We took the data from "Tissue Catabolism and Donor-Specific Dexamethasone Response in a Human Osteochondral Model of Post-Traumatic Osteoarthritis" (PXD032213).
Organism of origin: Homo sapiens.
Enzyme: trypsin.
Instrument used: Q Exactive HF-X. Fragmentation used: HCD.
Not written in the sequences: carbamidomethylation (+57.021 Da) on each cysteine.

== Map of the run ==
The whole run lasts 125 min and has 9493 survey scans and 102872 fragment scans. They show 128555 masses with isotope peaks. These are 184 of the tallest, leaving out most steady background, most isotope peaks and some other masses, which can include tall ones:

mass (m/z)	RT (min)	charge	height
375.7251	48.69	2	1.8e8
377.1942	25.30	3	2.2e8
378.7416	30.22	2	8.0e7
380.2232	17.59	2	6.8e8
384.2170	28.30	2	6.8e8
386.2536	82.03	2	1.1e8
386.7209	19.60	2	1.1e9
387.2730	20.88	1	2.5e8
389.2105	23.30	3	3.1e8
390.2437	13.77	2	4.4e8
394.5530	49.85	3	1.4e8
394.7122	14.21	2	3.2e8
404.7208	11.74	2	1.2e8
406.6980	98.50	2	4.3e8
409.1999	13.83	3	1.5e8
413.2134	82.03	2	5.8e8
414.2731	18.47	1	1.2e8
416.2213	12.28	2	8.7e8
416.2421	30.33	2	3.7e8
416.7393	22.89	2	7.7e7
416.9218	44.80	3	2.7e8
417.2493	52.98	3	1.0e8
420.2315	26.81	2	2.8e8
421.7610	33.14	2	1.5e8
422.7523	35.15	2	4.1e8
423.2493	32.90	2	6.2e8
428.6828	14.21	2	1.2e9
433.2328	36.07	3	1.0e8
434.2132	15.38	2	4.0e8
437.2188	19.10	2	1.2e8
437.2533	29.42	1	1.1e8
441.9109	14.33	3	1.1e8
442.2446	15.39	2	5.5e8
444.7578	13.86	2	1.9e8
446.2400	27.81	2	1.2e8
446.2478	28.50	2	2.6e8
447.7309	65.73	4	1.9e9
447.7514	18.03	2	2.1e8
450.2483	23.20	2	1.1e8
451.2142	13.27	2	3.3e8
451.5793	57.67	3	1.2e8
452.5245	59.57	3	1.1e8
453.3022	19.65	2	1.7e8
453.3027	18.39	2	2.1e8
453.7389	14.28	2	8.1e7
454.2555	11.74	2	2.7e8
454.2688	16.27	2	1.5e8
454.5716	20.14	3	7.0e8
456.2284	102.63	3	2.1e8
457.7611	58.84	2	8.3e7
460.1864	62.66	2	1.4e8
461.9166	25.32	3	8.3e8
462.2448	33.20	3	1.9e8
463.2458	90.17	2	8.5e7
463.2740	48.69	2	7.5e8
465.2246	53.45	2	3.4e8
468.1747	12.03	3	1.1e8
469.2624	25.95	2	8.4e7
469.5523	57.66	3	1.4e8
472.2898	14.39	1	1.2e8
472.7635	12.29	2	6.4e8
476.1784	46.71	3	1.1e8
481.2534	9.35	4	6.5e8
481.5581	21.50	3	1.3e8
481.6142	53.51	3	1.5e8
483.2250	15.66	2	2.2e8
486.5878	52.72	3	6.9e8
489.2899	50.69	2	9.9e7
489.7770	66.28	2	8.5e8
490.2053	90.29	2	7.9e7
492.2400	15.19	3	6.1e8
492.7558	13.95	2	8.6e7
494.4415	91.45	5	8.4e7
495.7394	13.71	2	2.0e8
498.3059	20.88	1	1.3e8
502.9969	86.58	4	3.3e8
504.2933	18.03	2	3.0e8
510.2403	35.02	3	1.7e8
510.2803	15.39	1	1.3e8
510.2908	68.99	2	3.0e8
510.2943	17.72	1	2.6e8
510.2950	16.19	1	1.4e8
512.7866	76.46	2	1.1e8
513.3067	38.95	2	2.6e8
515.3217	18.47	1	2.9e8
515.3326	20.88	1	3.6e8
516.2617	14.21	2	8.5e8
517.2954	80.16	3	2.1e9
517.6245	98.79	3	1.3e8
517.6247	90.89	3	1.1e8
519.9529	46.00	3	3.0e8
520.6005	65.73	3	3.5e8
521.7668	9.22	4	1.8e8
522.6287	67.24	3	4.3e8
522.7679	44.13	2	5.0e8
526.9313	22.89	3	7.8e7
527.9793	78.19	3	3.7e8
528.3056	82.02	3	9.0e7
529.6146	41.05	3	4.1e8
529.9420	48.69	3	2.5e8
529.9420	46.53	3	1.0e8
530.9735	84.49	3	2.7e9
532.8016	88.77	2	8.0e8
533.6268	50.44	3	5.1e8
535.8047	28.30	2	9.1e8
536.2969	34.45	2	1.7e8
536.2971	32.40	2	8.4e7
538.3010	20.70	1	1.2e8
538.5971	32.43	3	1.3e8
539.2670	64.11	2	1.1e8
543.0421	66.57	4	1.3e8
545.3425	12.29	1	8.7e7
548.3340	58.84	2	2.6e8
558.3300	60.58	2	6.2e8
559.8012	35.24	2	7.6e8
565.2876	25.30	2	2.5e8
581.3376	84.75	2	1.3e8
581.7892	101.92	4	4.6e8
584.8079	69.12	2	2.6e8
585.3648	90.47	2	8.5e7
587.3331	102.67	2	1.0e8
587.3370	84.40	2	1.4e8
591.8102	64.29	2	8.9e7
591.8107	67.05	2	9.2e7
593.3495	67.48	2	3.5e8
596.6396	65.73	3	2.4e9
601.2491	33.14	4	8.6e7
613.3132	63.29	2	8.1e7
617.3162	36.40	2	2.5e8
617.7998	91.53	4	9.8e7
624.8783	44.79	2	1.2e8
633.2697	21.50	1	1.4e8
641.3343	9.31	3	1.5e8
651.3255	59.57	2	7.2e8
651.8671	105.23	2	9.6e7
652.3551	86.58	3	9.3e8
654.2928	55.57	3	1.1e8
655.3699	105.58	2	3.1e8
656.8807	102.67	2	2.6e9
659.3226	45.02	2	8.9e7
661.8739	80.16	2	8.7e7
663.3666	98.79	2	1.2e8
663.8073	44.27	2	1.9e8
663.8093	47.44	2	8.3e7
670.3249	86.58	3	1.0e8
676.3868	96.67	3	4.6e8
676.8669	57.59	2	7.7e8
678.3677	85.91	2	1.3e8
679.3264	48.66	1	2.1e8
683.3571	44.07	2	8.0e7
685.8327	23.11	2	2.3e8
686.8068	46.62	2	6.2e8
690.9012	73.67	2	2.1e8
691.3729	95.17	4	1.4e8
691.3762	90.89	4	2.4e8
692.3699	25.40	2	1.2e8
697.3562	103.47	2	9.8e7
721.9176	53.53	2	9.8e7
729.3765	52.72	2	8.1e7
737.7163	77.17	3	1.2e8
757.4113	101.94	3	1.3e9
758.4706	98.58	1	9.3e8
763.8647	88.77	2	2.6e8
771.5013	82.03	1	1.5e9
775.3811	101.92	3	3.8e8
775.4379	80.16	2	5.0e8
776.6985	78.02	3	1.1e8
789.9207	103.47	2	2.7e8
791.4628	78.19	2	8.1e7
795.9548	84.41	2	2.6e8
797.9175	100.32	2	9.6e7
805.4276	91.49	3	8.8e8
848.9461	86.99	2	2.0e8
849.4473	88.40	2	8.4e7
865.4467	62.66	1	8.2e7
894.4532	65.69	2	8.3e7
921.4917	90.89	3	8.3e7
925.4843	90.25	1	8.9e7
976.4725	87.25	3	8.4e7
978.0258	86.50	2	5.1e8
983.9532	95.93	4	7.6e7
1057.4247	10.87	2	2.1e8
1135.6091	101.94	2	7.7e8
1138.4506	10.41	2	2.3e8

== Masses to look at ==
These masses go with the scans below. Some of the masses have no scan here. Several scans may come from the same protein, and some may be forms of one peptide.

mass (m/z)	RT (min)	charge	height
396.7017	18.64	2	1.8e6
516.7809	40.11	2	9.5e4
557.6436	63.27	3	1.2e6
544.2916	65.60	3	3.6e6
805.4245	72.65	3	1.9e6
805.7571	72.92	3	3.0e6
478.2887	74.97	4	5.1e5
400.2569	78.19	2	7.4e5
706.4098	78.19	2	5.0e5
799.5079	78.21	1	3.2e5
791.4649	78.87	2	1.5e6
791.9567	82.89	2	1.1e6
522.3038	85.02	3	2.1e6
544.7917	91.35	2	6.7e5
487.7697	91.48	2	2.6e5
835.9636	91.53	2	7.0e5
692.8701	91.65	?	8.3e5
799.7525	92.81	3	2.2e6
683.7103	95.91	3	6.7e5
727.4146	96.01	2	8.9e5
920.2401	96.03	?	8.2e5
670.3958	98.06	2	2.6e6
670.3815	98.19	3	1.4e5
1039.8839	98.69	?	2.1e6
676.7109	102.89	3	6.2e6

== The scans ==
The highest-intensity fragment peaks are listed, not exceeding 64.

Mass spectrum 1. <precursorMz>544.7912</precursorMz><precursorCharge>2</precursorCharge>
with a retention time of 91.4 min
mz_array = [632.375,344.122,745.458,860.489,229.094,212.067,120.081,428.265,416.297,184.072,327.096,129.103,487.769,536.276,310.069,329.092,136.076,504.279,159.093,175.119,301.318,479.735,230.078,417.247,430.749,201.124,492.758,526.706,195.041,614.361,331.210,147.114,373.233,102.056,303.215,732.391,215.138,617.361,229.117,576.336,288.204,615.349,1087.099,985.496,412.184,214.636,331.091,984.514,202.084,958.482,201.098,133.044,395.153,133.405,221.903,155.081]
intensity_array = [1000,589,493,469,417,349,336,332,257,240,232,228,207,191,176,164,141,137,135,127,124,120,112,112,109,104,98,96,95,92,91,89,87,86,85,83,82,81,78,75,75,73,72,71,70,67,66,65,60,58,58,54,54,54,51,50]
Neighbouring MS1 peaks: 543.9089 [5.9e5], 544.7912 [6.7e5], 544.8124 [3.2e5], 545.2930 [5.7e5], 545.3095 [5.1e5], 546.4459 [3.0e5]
Suggested sequence: NNDISELRK 99%
From: Biglycan (BGN, P21810)
Assigned peaks:
102.056  imm(E)
129.103  y1-H2O
147.114  y1
201.098  a2
201.124  int IS
202.084  int ND-CO
212.067  b2-NH3
229.094  b2
229.117  int DI
230.078  int ND
303.215  y2
327.096  b3-NH3
344.122  b3
373.233  y6^2+
416.297  y3
430.749  y7^2+
487.769  y8^2+
536.276  prec-NH3^2+
614.361  y5-H2O
615.349  y5-NH3
632.375  y5
745.458  y6
860.489  y7

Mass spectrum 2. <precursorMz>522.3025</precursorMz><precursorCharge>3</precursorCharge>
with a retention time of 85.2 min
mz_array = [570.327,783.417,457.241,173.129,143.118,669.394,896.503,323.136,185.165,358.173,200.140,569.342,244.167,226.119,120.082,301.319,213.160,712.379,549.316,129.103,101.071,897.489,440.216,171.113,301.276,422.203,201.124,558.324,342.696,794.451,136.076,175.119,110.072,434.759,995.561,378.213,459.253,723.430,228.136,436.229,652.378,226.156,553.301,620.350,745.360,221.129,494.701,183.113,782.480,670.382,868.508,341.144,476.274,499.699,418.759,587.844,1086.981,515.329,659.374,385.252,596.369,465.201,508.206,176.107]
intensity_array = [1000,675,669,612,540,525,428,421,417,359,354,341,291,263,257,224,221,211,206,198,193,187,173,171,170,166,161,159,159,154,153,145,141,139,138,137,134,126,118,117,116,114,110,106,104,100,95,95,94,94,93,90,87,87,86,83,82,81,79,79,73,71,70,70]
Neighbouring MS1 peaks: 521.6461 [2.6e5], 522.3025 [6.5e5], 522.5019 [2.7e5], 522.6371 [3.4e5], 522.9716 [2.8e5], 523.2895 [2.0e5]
Suggested sequence: GLQHLYALVLVNN(-17.03)K 60%; else GLQHLYALVLVN(-17.03)NK 15%
From: Biglycan (BGN, P21810), if the peptide is right
Assigned peaks (best match):
101.071  imm(Q)
110.072  imm(H)
129.103  y1-H2O
136.076  imm(Y)
143.118  a2
171.113  b2
185.165  int LV-CO
213.160  int LV
226.119  y2-H2O
341.144  y3-NH3
358.173  y3
436.229  b4
440.216  y4-NH3
457.241  y4
549.316  b5
553.301  y5-NH3
570.327  y5
669.394  y6
712.379  b6
782.480  y7
783.417  b7
868.508  a8
896.503  b8
995.561  b9

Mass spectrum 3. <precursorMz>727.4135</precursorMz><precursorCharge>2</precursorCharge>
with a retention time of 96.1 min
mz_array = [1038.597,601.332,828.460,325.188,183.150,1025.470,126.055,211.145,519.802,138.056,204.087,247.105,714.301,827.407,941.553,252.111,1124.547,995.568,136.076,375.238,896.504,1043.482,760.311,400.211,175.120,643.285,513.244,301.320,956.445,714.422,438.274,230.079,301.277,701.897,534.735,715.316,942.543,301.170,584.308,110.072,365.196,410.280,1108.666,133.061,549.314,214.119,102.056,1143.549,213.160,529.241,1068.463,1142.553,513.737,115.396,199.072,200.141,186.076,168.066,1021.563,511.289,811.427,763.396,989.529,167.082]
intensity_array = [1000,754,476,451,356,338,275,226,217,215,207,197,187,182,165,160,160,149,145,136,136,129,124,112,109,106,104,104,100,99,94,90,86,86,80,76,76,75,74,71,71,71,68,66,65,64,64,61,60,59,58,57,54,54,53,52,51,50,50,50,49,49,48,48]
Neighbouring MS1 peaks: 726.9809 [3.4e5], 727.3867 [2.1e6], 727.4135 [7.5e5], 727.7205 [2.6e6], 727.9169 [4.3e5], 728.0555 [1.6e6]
Suggested sequence: GLQHLYALVLVNN 80%
From: Biglycan (BGN, P21810), if the peptide is right
Assigned peaks:
110.072  imm(H)
133.061  y1
136.076  imm(Y)
230.079  y2-NH3
247.105  y2
549.314  b5
896.504  b8
995.568  b9
1108.666  b10

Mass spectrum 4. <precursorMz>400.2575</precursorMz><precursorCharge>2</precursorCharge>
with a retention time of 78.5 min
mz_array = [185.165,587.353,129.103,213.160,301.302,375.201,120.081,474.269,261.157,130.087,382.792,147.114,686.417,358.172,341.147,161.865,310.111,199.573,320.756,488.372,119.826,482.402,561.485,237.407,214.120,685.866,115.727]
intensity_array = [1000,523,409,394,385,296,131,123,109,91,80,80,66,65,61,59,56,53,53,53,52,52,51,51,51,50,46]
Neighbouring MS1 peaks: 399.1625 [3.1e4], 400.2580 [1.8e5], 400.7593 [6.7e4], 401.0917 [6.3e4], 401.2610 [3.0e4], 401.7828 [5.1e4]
Suggested sequence: LVLVNNK 99%
From: Biglycan (BGN, P21810)
Assigned peaks:
129.103  y1-H2O
130.087  y1-NH3
147.114  y1
185.165  a2
213.160  b2
214.120  int VN
261.157  y2
358.172  y3-NH3
375.201  y3
474.269  y4
587.353  y5
686.417  y6

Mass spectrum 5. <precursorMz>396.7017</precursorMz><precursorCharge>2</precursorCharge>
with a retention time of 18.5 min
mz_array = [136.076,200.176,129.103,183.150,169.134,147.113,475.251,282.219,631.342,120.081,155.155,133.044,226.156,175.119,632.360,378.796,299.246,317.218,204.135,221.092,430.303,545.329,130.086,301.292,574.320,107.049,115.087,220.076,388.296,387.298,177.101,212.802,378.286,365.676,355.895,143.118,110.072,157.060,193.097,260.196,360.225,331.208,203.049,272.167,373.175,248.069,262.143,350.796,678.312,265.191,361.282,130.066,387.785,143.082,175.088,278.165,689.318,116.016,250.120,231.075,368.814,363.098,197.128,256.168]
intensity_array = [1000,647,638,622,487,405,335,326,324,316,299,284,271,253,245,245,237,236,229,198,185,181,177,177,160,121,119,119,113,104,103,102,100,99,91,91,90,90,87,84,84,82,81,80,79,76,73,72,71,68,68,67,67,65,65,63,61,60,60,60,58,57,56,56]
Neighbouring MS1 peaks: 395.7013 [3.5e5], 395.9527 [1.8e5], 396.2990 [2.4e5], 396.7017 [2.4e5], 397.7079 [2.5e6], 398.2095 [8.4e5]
Suggested sequence: CSDLGLK 99%
From: Biglycan (BGN, P21810)
Assigned peaks:
129.103  y1-H2O
130.086  y1-NH3
133.044  a1
147.113  y1
220.076  a2
248.069  b2
260.196  y2
317.218  y3
363.098  b3
430.303  y4
545.329  y5
632.360  y6

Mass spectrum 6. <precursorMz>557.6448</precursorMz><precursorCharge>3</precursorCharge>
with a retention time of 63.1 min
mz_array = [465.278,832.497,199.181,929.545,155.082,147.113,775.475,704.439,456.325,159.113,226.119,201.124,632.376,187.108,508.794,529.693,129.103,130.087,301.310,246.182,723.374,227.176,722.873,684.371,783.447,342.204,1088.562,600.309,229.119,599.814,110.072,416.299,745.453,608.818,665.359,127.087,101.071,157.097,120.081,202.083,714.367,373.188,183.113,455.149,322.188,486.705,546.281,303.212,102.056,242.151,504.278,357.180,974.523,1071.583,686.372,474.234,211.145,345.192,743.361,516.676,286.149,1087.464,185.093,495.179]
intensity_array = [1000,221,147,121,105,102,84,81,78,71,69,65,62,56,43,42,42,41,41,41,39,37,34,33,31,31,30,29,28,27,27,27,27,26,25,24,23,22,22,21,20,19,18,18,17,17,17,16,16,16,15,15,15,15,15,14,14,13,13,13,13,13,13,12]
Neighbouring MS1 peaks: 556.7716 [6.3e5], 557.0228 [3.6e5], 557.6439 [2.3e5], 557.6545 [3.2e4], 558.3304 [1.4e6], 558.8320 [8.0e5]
Against scan 1, this peptide measures about 582.34 Da heavier. Recurring here: that scan's y1, y2, y3, y5 and y6.
Suggested sequence: LLDLQNNDISELRK 99%
From: Biglycan (BGN, P21810)
Assigned peaks:
101.071  imm(Q)
102.056  imm(E)
129.103  y1-H2O
130.087  y1-NH3
147.113  y1
199.181  a2
227.176  b2
303.212  y2
342.204  b3
416.299  y3
599.814  y10-H2O^2+
600.309  y10-NH3^2+
608.818  y10^2+
632.376  y5
665.359  y11^2+
714.367  y12-NH3^2+
722.873  y12^2+
723.374  y12^2+ isotope
745.453  y6
974.523  y8
1088.562  y9

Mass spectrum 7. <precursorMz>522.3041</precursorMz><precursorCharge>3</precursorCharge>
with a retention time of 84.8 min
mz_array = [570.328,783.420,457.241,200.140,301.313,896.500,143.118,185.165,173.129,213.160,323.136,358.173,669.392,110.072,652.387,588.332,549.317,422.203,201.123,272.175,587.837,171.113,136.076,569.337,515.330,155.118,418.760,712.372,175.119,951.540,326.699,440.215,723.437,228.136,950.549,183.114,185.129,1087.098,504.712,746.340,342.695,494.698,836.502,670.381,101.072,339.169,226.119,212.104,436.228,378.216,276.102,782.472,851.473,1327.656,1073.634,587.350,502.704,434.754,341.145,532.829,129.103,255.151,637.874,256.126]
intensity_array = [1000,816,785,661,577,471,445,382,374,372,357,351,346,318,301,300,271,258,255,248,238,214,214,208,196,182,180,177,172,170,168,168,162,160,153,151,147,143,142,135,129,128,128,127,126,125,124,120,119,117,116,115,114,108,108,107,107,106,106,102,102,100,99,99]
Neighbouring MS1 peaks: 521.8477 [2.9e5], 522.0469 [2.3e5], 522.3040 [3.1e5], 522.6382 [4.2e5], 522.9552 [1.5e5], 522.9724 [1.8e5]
Suggested sequence: GLQHLYALVLVNN(-17.03)K 60%; else GLQHLYALVLVN(-17.03)NK 15%
From: Biglycan (BGN, P21810), if the peptide is right
Assigned peaks (best match):
101.072  imm(Q)
110.072  imm(H)
129.103  y1-H2O
136.076  imm(Y)
143.118  a2
171.113  b2
185.129  int AL
185.165  int LV-CO
213.160  int LV
226.119  y2-H2O
341.145  y3-NH3
358.173  y3
436.228  b4
440.215  y4-NH3
457.241  y4
549.317  b5
570.328  y5
652.387  b12-H2O^2+
669.392  y6
712.372  b6
782.472  y7
783.420  b7
836.502  y8-NH3
896.500  b8

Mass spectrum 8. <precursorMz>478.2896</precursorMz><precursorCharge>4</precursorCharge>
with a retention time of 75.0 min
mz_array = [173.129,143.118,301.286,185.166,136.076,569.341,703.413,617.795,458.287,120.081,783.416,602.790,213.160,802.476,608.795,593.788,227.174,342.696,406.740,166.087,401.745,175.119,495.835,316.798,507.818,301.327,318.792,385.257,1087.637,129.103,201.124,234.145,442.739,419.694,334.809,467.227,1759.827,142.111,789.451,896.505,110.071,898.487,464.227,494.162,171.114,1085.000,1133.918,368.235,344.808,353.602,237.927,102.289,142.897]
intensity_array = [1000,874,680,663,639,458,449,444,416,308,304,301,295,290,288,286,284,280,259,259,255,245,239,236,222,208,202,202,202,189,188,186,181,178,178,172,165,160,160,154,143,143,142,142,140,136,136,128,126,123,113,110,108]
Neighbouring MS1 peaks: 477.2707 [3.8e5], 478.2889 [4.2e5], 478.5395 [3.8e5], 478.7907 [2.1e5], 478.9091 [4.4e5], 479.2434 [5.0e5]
Suggested sequence: GLQHLYALVLVNNKISK 90%
From: Biglycan (BGN, P21810)
Assigned peaks:
110.071  imm(H)
129.103  y1-H2O
136.076  imm(Y)
143.118  a2
171.114  b2
234.145  y2
401.745  y7^2+
458.287  y8^2+
507.818  y9^2+
703.413  y6
783.416  b7
802.476  y7
896.505  b8

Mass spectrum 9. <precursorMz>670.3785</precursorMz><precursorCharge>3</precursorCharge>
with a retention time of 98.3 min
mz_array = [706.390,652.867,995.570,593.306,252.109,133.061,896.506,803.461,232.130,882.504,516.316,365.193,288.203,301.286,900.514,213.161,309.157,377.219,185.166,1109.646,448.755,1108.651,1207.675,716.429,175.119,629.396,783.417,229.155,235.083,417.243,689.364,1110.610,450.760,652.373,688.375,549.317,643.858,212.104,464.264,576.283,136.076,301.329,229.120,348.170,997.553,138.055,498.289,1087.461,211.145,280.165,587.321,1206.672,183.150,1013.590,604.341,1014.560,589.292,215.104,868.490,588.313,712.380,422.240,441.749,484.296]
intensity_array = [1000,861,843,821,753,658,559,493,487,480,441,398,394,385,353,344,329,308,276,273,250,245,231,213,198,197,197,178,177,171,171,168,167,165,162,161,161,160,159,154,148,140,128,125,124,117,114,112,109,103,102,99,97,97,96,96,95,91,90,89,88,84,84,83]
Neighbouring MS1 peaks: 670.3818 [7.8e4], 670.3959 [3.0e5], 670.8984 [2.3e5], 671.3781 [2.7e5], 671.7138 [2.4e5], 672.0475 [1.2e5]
Suggested sequence: unassigned

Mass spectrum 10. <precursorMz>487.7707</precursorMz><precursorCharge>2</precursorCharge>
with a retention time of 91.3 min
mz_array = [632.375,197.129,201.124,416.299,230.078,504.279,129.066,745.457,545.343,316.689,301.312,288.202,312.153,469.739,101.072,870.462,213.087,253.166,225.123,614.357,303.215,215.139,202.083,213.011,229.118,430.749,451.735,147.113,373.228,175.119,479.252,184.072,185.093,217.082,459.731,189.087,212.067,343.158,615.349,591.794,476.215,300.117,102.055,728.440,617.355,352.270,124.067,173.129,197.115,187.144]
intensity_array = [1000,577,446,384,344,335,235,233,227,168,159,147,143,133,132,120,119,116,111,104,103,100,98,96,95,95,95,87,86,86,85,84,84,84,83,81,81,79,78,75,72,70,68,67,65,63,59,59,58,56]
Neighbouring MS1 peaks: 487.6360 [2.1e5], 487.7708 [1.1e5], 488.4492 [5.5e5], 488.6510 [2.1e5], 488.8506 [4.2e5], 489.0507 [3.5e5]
Relative to scan 1, this peptide measures about 114.04 Da lighter. Recurring here: scan 1's y1, y2, y3, y5, y6 and y7^2+. Shifted by that mass: that scan's b3 to 230.078 (b2 here).
Suggested sequence: NDISELRK 99%
From: Biglycan (BGN, P21810)
Assigned peaks:
102.055  imm(E)
147.113  y1
173.129  int IS-CO
189.087  int SE-CO
201.124  int IS
202.083  a2
212.067  b2-H2O
217.082  int SE
229.118  int DI
230.078  b2
303.215  y2
316.689  y5^2+
343.158  b3
416.299  y3
430.749  y7^2+
479.252  prec-NH3^2+
545.343  y4
615.349  y5-NH3
632.375  y5
745.457  y6

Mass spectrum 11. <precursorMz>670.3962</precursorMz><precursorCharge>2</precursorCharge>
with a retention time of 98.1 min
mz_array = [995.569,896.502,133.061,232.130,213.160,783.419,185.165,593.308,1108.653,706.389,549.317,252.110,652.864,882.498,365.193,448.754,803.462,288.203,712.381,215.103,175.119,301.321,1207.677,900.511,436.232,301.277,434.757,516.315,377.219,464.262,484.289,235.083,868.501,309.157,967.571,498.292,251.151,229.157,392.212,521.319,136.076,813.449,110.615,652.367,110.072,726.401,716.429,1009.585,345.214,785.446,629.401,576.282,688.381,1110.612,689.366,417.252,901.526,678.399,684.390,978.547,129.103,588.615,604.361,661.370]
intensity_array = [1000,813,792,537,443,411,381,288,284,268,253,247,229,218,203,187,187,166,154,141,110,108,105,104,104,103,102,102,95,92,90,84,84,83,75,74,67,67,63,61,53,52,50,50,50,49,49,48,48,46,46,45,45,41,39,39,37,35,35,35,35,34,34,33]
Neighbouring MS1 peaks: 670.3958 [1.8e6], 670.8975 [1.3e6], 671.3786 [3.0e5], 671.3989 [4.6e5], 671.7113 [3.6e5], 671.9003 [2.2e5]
Relative to scan 8, this peptide measures about 570.35 Da lighter. The peaks in common include scan 8's b7 and b8. Shifted by that mass: that scan's y6 to 133.061 (y1 here), y7 to 232.130 (y2 here).
Suggested sequence: GLQHLYALVLVN 99%
From: Biglycan (BGN, P21810)
Assigned peaks:
110.072  imm(H)
133.061  y1
136.076  imm(Y)
185.165  int LV-CO
213.160  int LV
215.103  y2-NH3
232.130  y2
251.151  int HL
345.214  y3
392.212  b7^2+
436.232  b4
448.754  b8^2+
498.292  b9^2+
521.319  a5
549.317  b5
604.361  b11^2+
712.381  b6
783.419  b7
868.501  a8
896.502  b8
967.571  a9
978.547  b9-NH3
995.569  b9
1108.653  b10

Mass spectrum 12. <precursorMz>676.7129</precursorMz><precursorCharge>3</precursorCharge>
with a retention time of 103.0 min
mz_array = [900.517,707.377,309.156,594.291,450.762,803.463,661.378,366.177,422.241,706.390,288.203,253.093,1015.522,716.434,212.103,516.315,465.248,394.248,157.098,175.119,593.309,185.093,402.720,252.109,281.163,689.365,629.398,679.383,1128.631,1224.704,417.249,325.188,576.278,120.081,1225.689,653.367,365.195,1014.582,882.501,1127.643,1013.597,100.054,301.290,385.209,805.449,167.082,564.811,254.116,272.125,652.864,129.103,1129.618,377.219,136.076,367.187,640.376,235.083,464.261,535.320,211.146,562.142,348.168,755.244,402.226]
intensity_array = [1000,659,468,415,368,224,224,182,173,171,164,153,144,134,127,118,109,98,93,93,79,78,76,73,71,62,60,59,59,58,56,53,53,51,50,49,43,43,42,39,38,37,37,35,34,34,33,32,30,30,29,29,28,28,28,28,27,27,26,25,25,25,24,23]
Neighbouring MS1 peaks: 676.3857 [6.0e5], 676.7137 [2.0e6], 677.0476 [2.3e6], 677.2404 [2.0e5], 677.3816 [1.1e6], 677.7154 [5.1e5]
Suggested sequence: N(+0.98)HLVEIPPNLPSSLVELR 98%
From: Biglycan (BGN, P21810)
Assigned peaks:
157.098  int PS-CO
167.082  int PS-H2O
175.119  y1
185.093  int PS
211.146  int IP
212.103  int PN
235.083  b2-H2O
253.093  b2
254.116  int PSS-H2O
272.125  int PSS
288.203  y2
309.156  int PPN
325.188  int PNL
348.168  b3-H2O
366.177  b3
385.209  int LPSS
402.720  b7^2+
417.249  y3
422.241  int IPPN
450.762  y8^2+
465.248  b4
516.315  y4
564.811  b10^2+
576.278  b5-H2O
594.291  b5
629.398  y5
652.864  y12-NH3^2+
661.378  y12^2+
679.383  a6
689.365  b6-H2O
707.377  b6
716.434  y6
803.463  y7
882.501  y8-H2O
900.517  y8
1013.597  y9
1015.522  b9
1127.643  y10
1224.704  y11

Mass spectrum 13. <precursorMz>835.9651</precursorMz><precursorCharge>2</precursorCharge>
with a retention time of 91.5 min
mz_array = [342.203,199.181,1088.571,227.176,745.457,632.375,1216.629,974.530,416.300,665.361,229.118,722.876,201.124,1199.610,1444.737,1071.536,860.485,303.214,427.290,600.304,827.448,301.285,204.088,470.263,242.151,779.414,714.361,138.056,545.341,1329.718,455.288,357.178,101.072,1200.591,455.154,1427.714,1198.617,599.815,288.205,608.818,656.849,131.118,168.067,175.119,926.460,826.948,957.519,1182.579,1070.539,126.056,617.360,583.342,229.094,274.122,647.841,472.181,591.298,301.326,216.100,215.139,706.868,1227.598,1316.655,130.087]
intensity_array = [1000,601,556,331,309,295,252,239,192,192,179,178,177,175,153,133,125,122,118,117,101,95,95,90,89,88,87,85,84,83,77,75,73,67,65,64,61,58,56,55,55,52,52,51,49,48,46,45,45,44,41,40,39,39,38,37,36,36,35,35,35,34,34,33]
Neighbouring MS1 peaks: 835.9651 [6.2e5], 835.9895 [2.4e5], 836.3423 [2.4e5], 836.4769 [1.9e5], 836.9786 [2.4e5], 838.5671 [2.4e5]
The same neutral mass as scan 6, at another charge, but 28 min later. The peaks in common include scan 6's y3, y5, y6, y8, y9, y10^2+, y11^2+ and y12^2+.
Suggested sequence: LLDLQNNDISELRK 99%
From: Biglycan (BGN, P21810)
Assigned peaks:
101.072  imm(Q)
130.087  y1-NH3
199.181  a2
201.124  int IS
227.176  b2
229.094  int NN
229.118  int LD
242.151  int LQ
303.214  y2
342.203  b3
357.178  int DLQ
416.300  y3
427.290  a4
455.288  b4
470.263  int LDLQ
472.181  int QNND
545.341  y4
583.342  b5
599.815  y10-H2O^2+
600.304  y10-NH3^2+
608.818  y10^2+
632.375  y5
656.849  y11-NH3^2+
665.361  y11^2+
714.361  y12-NH3^2+
722.876  y12^2+
745.457  y6
779.414  y13^2+
826.948  prec-H2O^2+
827.448  prec-NH3^2+
860.485  y7
926.460  b8
974.530  y8
1071.536  y9-NH3
1088.571  y9
1198.617  y10-H2O
1199.610  y10-NH3
1216.629  y10
1329.718  y11
1427.714  y12-NH3
1444.737  y12

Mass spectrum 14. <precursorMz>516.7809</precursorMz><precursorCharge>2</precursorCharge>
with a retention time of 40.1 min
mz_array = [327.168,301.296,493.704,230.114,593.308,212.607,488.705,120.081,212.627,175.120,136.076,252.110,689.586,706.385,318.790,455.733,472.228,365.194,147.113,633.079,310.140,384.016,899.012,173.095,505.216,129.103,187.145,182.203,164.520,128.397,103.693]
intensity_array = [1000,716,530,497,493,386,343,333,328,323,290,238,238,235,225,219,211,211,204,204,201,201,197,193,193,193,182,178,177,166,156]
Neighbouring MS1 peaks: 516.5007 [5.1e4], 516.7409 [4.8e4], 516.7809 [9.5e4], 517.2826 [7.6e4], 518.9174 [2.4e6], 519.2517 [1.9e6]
Suggested sequence: NHLVEIPPN 99%
From: Biglycan (BGN, P21810)
Assigned peaks:
230.114  y2
252.110  b2
310.140  y3-NH3
327.168  y3
365.194  b3
593.308  b5
706.385  b6

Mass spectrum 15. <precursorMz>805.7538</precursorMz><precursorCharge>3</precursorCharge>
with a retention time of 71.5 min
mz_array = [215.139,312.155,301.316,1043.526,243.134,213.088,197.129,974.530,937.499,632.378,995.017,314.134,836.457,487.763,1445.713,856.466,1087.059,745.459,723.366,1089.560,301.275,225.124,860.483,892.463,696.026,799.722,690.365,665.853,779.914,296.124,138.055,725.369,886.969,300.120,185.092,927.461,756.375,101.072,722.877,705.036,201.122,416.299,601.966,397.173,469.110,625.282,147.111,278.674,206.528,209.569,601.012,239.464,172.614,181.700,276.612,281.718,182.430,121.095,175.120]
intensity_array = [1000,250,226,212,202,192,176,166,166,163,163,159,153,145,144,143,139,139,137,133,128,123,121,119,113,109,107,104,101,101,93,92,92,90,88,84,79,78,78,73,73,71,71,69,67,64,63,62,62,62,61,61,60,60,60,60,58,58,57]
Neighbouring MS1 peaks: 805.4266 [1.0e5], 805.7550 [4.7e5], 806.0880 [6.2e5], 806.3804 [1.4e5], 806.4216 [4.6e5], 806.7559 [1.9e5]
Compared with scan 13, this peptide measures about 744.32 Da heavier. Recurring here: that scan's y3, y5, y6, y7 and y8.
Suggested sequence: EISPDTTLLDLQN(+0.98)NDISELRK 95%
From: Biglycan (BGN, P21810)
Assigned peaks:
101.072  imm(Q)
147.111  y1
185.092  int SP
201.122  int IS
213.088  int PD
215.139  a2
225.124  b2-H2O
243.134  b2
296.124  int PDT-H2O
300.120  int SPD
312.155  b3-H2O
314.134  int PDT
416.299  y3
487.763  y8^2+
625.282  b6-H2O
632.378  y5
665.853  y11^2+
696.026  y18^3+
723.366  y12^2+
745.459  y6
779.914  y13^2+
836.457  y14^2+
860.483  y7
886.969  y15^2+
937.499  y16^2+
974.530  y8
995.017  y17^2+
1043.526  y18^2+
1087.059  y19^2+
1089.560  y9
1445.713  y12

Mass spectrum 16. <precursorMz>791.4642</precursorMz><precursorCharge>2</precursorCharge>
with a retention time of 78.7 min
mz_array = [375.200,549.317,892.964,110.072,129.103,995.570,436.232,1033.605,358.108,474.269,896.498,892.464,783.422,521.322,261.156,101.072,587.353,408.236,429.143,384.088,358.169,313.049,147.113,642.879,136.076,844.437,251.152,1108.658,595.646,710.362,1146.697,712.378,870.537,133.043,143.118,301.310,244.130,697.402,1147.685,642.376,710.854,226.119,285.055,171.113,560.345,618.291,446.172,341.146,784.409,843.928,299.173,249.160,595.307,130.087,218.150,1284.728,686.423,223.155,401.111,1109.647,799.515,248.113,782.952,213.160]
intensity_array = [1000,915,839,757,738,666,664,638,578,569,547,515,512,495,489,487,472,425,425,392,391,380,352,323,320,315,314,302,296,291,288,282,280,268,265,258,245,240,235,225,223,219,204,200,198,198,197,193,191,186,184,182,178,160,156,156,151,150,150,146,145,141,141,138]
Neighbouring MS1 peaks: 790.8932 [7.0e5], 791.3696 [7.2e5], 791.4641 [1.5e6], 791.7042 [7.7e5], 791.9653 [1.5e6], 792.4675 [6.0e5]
Compared with scan 11, this peptide measures about 242.14 Da heavier. Recurring here: scan 11's b4, b5, b6, b7, b8, b9 and b10. Shifted by that mass: that scan's y1 to 375.200 (y3 here), y2 to 474.269 (y4 here), y3 to 587.353 (y5 here).
Suggested sequence: GLQHLYALVLVNNK 99%
From: Biglycan (BGN, P21810)
Assigned peaks:
101.072  imm(Q)
110.072  imm(H)
129.103  y1-H2O
130.087  y1-NH3
136.076  imm(Y)
143.118  a2
147.113  y1
171.113  b2
213.160  int LV
223.155  int HL-CO
244.130  y2-NH3
251.152  int HL
261.156  y2
299.173  b3
358.169  y3-NH3
375.200  y3
408.236  a4
436.232  b4
474.269  y4
521.322  a5
549.317  b5
587.353  y5
642.376  y11^2+
642.879  y11^2+ isotope
686.423  y6
712.378  b6
782.952  prec-NH3^2+
783.422  b7
799.515  y7
870.537  y8
896.498  b8
995.570  b9
1033.605  y9
1108.658  b10
1146.697  y10

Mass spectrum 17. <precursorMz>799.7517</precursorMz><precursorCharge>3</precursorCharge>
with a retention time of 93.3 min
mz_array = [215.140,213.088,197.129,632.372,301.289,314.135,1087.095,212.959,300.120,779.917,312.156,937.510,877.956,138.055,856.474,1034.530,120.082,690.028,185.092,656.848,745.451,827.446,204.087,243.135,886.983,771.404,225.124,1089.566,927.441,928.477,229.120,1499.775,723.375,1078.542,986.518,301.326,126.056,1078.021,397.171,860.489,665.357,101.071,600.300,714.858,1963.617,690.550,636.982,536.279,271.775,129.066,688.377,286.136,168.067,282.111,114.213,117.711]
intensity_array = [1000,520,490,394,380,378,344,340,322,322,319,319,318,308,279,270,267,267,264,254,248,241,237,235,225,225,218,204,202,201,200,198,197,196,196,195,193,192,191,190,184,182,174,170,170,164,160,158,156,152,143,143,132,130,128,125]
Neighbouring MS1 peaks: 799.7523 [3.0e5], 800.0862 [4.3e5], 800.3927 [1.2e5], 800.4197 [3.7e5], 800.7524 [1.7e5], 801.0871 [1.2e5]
Suggested sequence: EISPDTTLLDLQN(-17.03)NDISELRK 35%; else EISPDTTLLDLQNN(-17.03)DISELRK 35%; else EISPDTTLLDLQ(-17.03)NNDISELRK 5%
From: Biglycan (BGN, P21810), if the peptide is right
Assigned peaks (best match):
101.071  imm(Q)
215.140  a2
225.124  b2-H2O
243.135  b2
282.111  int SPD-H2O
300.120  int SPD
312.156  b3-H2O
314.135  int PDT
536.279  y9^2+
600.300  y10^2+
632.372  y5
656.848  y11^2+
690.028  y18^3+
745.451  y6
827.446  y14^2+
860.489  y7
877.956  y15^2+
928.477  y16^2+
1034.530  y18^2+

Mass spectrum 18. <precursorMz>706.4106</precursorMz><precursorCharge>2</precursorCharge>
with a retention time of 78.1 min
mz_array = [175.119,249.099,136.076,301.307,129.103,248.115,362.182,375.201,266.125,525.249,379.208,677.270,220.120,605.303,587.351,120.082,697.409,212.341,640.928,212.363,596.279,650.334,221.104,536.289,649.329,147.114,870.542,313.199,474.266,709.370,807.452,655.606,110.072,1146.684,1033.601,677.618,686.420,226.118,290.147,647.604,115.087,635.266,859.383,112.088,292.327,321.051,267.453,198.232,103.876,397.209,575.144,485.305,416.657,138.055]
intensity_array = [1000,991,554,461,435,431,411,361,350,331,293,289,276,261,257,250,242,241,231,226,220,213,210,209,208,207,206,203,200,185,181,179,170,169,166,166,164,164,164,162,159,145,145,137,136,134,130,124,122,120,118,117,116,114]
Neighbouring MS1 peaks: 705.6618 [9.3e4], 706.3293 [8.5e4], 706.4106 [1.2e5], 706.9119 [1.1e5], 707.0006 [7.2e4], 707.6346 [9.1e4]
Against scan 16, the neutral mass is about 170.11 Da lighter. Shared peaks include that scan's y1, y3, y4, y5, y6, y8, y9 and y10. Moved by the same mass: that scan's b4 to 266.125 (b2 here), b5 to 379.208 (b3 here).
Suggested sequence: QHLYALVLVNNK 99%
From: Biglycan (BGN, P21810)
Assigned peaks:
110.072  imm(H)
129.103  y1-H2O
136.076  imm(Y)
147.114  y1
248.115  b2-H2O
249.099  b2-NH3
266.125  b2
362.182  b3-NH3
375.201  y3
379.208  b3
474.266  y4
525.249  b4-NH3
587.351  y5
596.279  b5-NH3
686.420  y6
697.409  prec-H2O^2+
709.370  b6-NH3
807.452  b7-H2O
870.542  y8
1033.601  y9
1146.684  y10

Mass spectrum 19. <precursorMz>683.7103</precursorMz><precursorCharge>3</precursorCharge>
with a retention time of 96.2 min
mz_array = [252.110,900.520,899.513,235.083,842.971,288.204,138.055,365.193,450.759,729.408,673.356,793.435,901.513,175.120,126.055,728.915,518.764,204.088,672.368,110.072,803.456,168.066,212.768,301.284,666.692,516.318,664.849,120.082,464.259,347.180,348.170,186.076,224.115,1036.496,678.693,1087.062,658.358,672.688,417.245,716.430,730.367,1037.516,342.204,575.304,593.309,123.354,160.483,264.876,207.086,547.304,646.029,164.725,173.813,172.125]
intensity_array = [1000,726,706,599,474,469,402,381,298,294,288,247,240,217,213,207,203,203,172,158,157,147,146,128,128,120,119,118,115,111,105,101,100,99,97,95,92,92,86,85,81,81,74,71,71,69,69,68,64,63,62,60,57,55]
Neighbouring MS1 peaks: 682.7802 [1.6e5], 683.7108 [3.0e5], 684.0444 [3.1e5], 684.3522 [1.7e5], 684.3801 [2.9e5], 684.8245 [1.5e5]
Suggested sequence: no peptide assigned

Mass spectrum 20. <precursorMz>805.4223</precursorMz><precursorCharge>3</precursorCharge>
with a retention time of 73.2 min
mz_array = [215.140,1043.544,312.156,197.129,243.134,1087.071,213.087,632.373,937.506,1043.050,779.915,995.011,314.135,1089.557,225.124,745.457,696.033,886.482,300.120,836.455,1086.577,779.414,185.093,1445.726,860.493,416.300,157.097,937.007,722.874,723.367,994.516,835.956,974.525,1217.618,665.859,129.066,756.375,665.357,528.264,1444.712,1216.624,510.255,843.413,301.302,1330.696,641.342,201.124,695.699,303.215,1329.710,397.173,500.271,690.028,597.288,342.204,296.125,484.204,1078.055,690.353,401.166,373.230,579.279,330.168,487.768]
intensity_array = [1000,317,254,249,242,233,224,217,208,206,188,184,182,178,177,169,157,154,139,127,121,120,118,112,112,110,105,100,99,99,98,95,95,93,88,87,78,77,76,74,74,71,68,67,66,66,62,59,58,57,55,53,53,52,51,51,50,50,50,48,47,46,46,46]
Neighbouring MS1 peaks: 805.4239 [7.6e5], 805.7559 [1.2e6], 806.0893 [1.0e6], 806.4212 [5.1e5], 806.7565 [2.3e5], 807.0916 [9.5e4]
Compared with scan 15, the neutral mass is about 0.99 Da lighter. The peaks in common include scan 15's b2, y3, y5, y6, y7, y8 and y8^2+. Moved by the same mass, divided by the ion's charge: scan 15's y11^2+ to 665.357, y12^2+ to 722.874, y13^2+ to 779.414, y14^2+ to 835.956, y15^2+ to 886.482.
Suggested sequence: EISPDTTLLDLQNNDISELRK 99%
From: Biglycan (BGN, P21810)
Assigned peaks:
157.097  int SP-CO
185.093  int SP
201.124  int IS
213.087  int PD
215.140  a2
225.124  b2-H2O
243.134  b2
296.125  int PDT-H2O
300.120  int SPD
303.215  y2
312.156  b3-H2O
314.135  int PDT
330.168  b3
342.204  int LLD
373.230  y6^2+
401.166  int SPDT
416.300  y3
487.768  y8^2+
528.264  int PDTTL
632.373  y5
665.357  y11^2+
665.859  y11^2+ isotope
695.699  y18^3+
722.874  y12^2+
745.457  y6
779.414  y13^2+
779.915  y13^2+ isotope
835.956  y14^2+
836.455  y14^2+ isotope
860.493  y7
886.482  y15^2+
937.007  y16^2+
937.506  y16^2+ isotope
974.525  y8
994.516  y17^2+
995.011  y17^2+ isotope
1043.050  y18^2+
1043.544  y18^2+ isotope
1078.055  y19-NH3^2+
1086.577  y19^2+
1087.071  y19^2+ isotope
1216.624  y10
1217.618  y10 isotope
1329.710  y11

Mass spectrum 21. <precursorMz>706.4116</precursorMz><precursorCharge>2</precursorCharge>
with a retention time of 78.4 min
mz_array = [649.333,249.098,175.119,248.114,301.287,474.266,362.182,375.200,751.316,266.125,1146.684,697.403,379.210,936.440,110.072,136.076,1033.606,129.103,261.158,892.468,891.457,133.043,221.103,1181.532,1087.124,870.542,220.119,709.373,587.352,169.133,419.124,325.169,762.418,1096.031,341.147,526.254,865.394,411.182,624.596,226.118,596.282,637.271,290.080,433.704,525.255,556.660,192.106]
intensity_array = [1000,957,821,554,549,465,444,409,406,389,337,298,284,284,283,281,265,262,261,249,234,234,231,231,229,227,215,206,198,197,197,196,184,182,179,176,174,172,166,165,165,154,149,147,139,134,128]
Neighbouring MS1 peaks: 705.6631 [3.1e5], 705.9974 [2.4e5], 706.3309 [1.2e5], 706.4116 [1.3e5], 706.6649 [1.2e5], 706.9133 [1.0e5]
Same precursor as scan 18 and at about the same time. Shared peaks include scan 18's b2, b3, y3, y4, y5, y8, y9 and y10.
Suggested sequence: QHLYALVLVNNK 99%
From: Biglycan (BGN, P21810)
Assigned peaks:
110.072  imm(H)
129.103  y1-H2O
136.076  imm(Y)
248.114  b2-H2O
249.098  b2-NH3
261.158  y2
266.125  b2
362.182  b3-NH3
375.200  y3
379.210  b3
474.266  y4
587.352  y5
596.282  b5-NH3
697.403  prec-H2O^2+
709.373  b6-NH3
870.542  y8
1033.606  y9
1146.684  y10

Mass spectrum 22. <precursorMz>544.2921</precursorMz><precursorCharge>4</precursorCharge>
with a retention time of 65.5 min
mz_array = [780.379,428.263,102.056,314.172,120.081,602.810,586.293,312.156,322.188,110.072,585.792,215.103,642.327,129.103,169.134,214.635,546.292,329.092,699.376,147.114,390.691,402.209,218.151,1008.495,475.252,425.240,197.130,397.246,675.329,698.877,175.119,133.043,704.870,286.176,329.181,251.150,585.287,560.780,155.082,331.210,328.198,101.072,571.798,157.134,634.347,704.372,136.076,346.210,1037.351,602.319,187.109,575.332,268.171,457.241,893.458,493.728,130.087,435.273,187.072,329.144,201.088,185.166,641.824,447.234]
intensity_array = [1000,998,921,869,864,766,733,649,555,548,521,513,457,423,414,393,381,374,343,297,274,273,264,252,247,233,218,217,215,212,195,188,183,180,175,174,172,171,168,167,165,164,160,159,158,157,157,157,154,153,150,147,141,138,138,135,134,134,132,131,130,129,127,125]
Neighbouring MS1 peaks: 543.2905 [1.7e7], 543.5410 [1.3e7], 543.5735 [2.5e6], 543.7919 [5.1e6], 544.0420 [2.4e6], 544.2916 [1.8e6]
Suggested sequence: no reliable match

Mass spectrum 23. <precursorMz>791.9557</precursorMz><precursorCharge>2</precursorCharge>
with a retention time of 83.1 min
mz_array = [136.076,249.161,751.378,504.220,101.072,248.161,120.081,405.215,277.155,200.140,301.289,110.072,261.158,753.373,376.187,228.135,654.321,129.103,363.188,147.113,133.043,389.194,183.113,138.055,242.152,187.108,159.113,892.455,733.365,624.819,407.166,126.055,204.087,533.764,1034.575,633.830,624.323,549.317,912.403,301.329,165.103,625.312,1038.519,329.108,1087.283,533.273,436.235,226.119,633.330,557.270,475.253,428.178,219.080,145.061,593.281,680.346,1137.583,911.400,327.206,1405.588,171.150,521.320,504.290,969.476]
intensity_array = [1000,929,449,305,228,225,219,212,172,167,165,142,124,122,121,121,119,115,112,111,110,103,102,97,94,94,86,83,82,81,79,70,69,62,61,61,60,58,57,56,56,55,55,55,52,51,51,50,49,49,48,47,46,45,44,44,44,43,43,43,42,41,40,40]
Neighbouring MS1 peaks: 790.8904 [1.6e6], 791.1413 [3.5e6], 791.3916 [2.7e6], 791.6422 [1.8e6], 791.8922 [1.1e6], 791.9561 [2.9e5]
Relative to scan 16, the neutral mass is about 0.98 Da heavier. Shared peaks include scan 16's b4, b5, y1 and y2. Moved by the same mass: scan 16's y3 to 376.187, y4 to 475.253, y9 to 1034.575.
Suggested sequence: GLQHLYALVLVN(+0.98)NK 65%
From: Biglycan (BGN, P21810), if the peptide is right
Assigned peaks:
101.072  imm(Q)
110.072  imm(H)
129.103  y1-H2O
136.076  imm(Y)
147.113  y1
261.158  y2
376.187  y3
436.235  b4
475.253  y4
521.320  a5
549.317  b5
1034.575  y9

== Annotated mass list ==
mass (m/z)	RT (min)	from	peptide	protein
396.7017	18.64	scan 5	CSDLGLK	BGN
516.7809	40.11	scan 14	NHLVEIPPN	BGN
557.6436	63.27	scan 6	LLDLQNNDISELRK	BGN
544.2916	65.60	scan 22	unlabelled	-
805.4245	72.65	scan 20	EISPDTTLLDLQNNDISELRK	BGN
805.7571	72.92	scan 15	EISPDTTLLDLQN(+0.98)NDISELRK	BGN
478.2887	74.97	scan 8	GLQHLYALVLVNNKISK	BGN
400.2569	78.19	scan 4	LVLVNNK	BGN
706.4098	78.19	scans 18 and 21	QHLYALVLVNNK	BGN
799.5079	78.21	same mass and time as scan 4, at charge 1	LVLVNNK	BGN
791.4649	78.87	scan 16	GLQHLYALVLVNNK	BGN
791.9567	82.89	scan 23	GLQHLYALVLVN(+0.98)NK (uncertain)	BGN, if the peptide is right
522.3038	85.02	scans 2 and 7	GLQHLYALVLVNN(-17.03)K (uncertain)	BGN, if the peptide is right
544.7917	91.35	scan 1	NNDISELRK	BGN
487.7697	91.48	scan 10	NDISELRK	BGN
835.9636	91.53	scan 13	LLDLQNNDISELRK	BGN
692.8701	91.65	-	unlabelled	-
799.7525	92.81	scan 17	EISPDTTLLDLQN(-17.03)NDISELRK (only a guess)	BGN, if the peptide is right
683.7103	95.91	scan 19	unlabelled	-
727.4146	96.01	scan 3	GLQHLYALVLVNN (uncertain)	BGN, if the peptide is right
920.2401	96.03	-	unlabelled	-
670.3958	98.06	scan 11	GLQHLYALVLVN	BGN
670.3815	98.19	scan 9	unlabelled	-
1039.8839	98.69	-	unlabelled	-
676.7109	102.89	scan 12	N(+0.98)HLVEIPPNLPSSLVELR	BGN

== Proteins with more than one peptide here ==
- Scans 1, 4, 5, 6, 8, 10, 11, 12, 13, 14, 15, 16, 18, 20 and 21: 12 peptides of Biglycan (BGN, P21810). These scans cover residues 76-82, 87-107, 112-128 and 148-165 of its 368 residues. Scans 2, 3, 7, 17 and 23 may belong here too.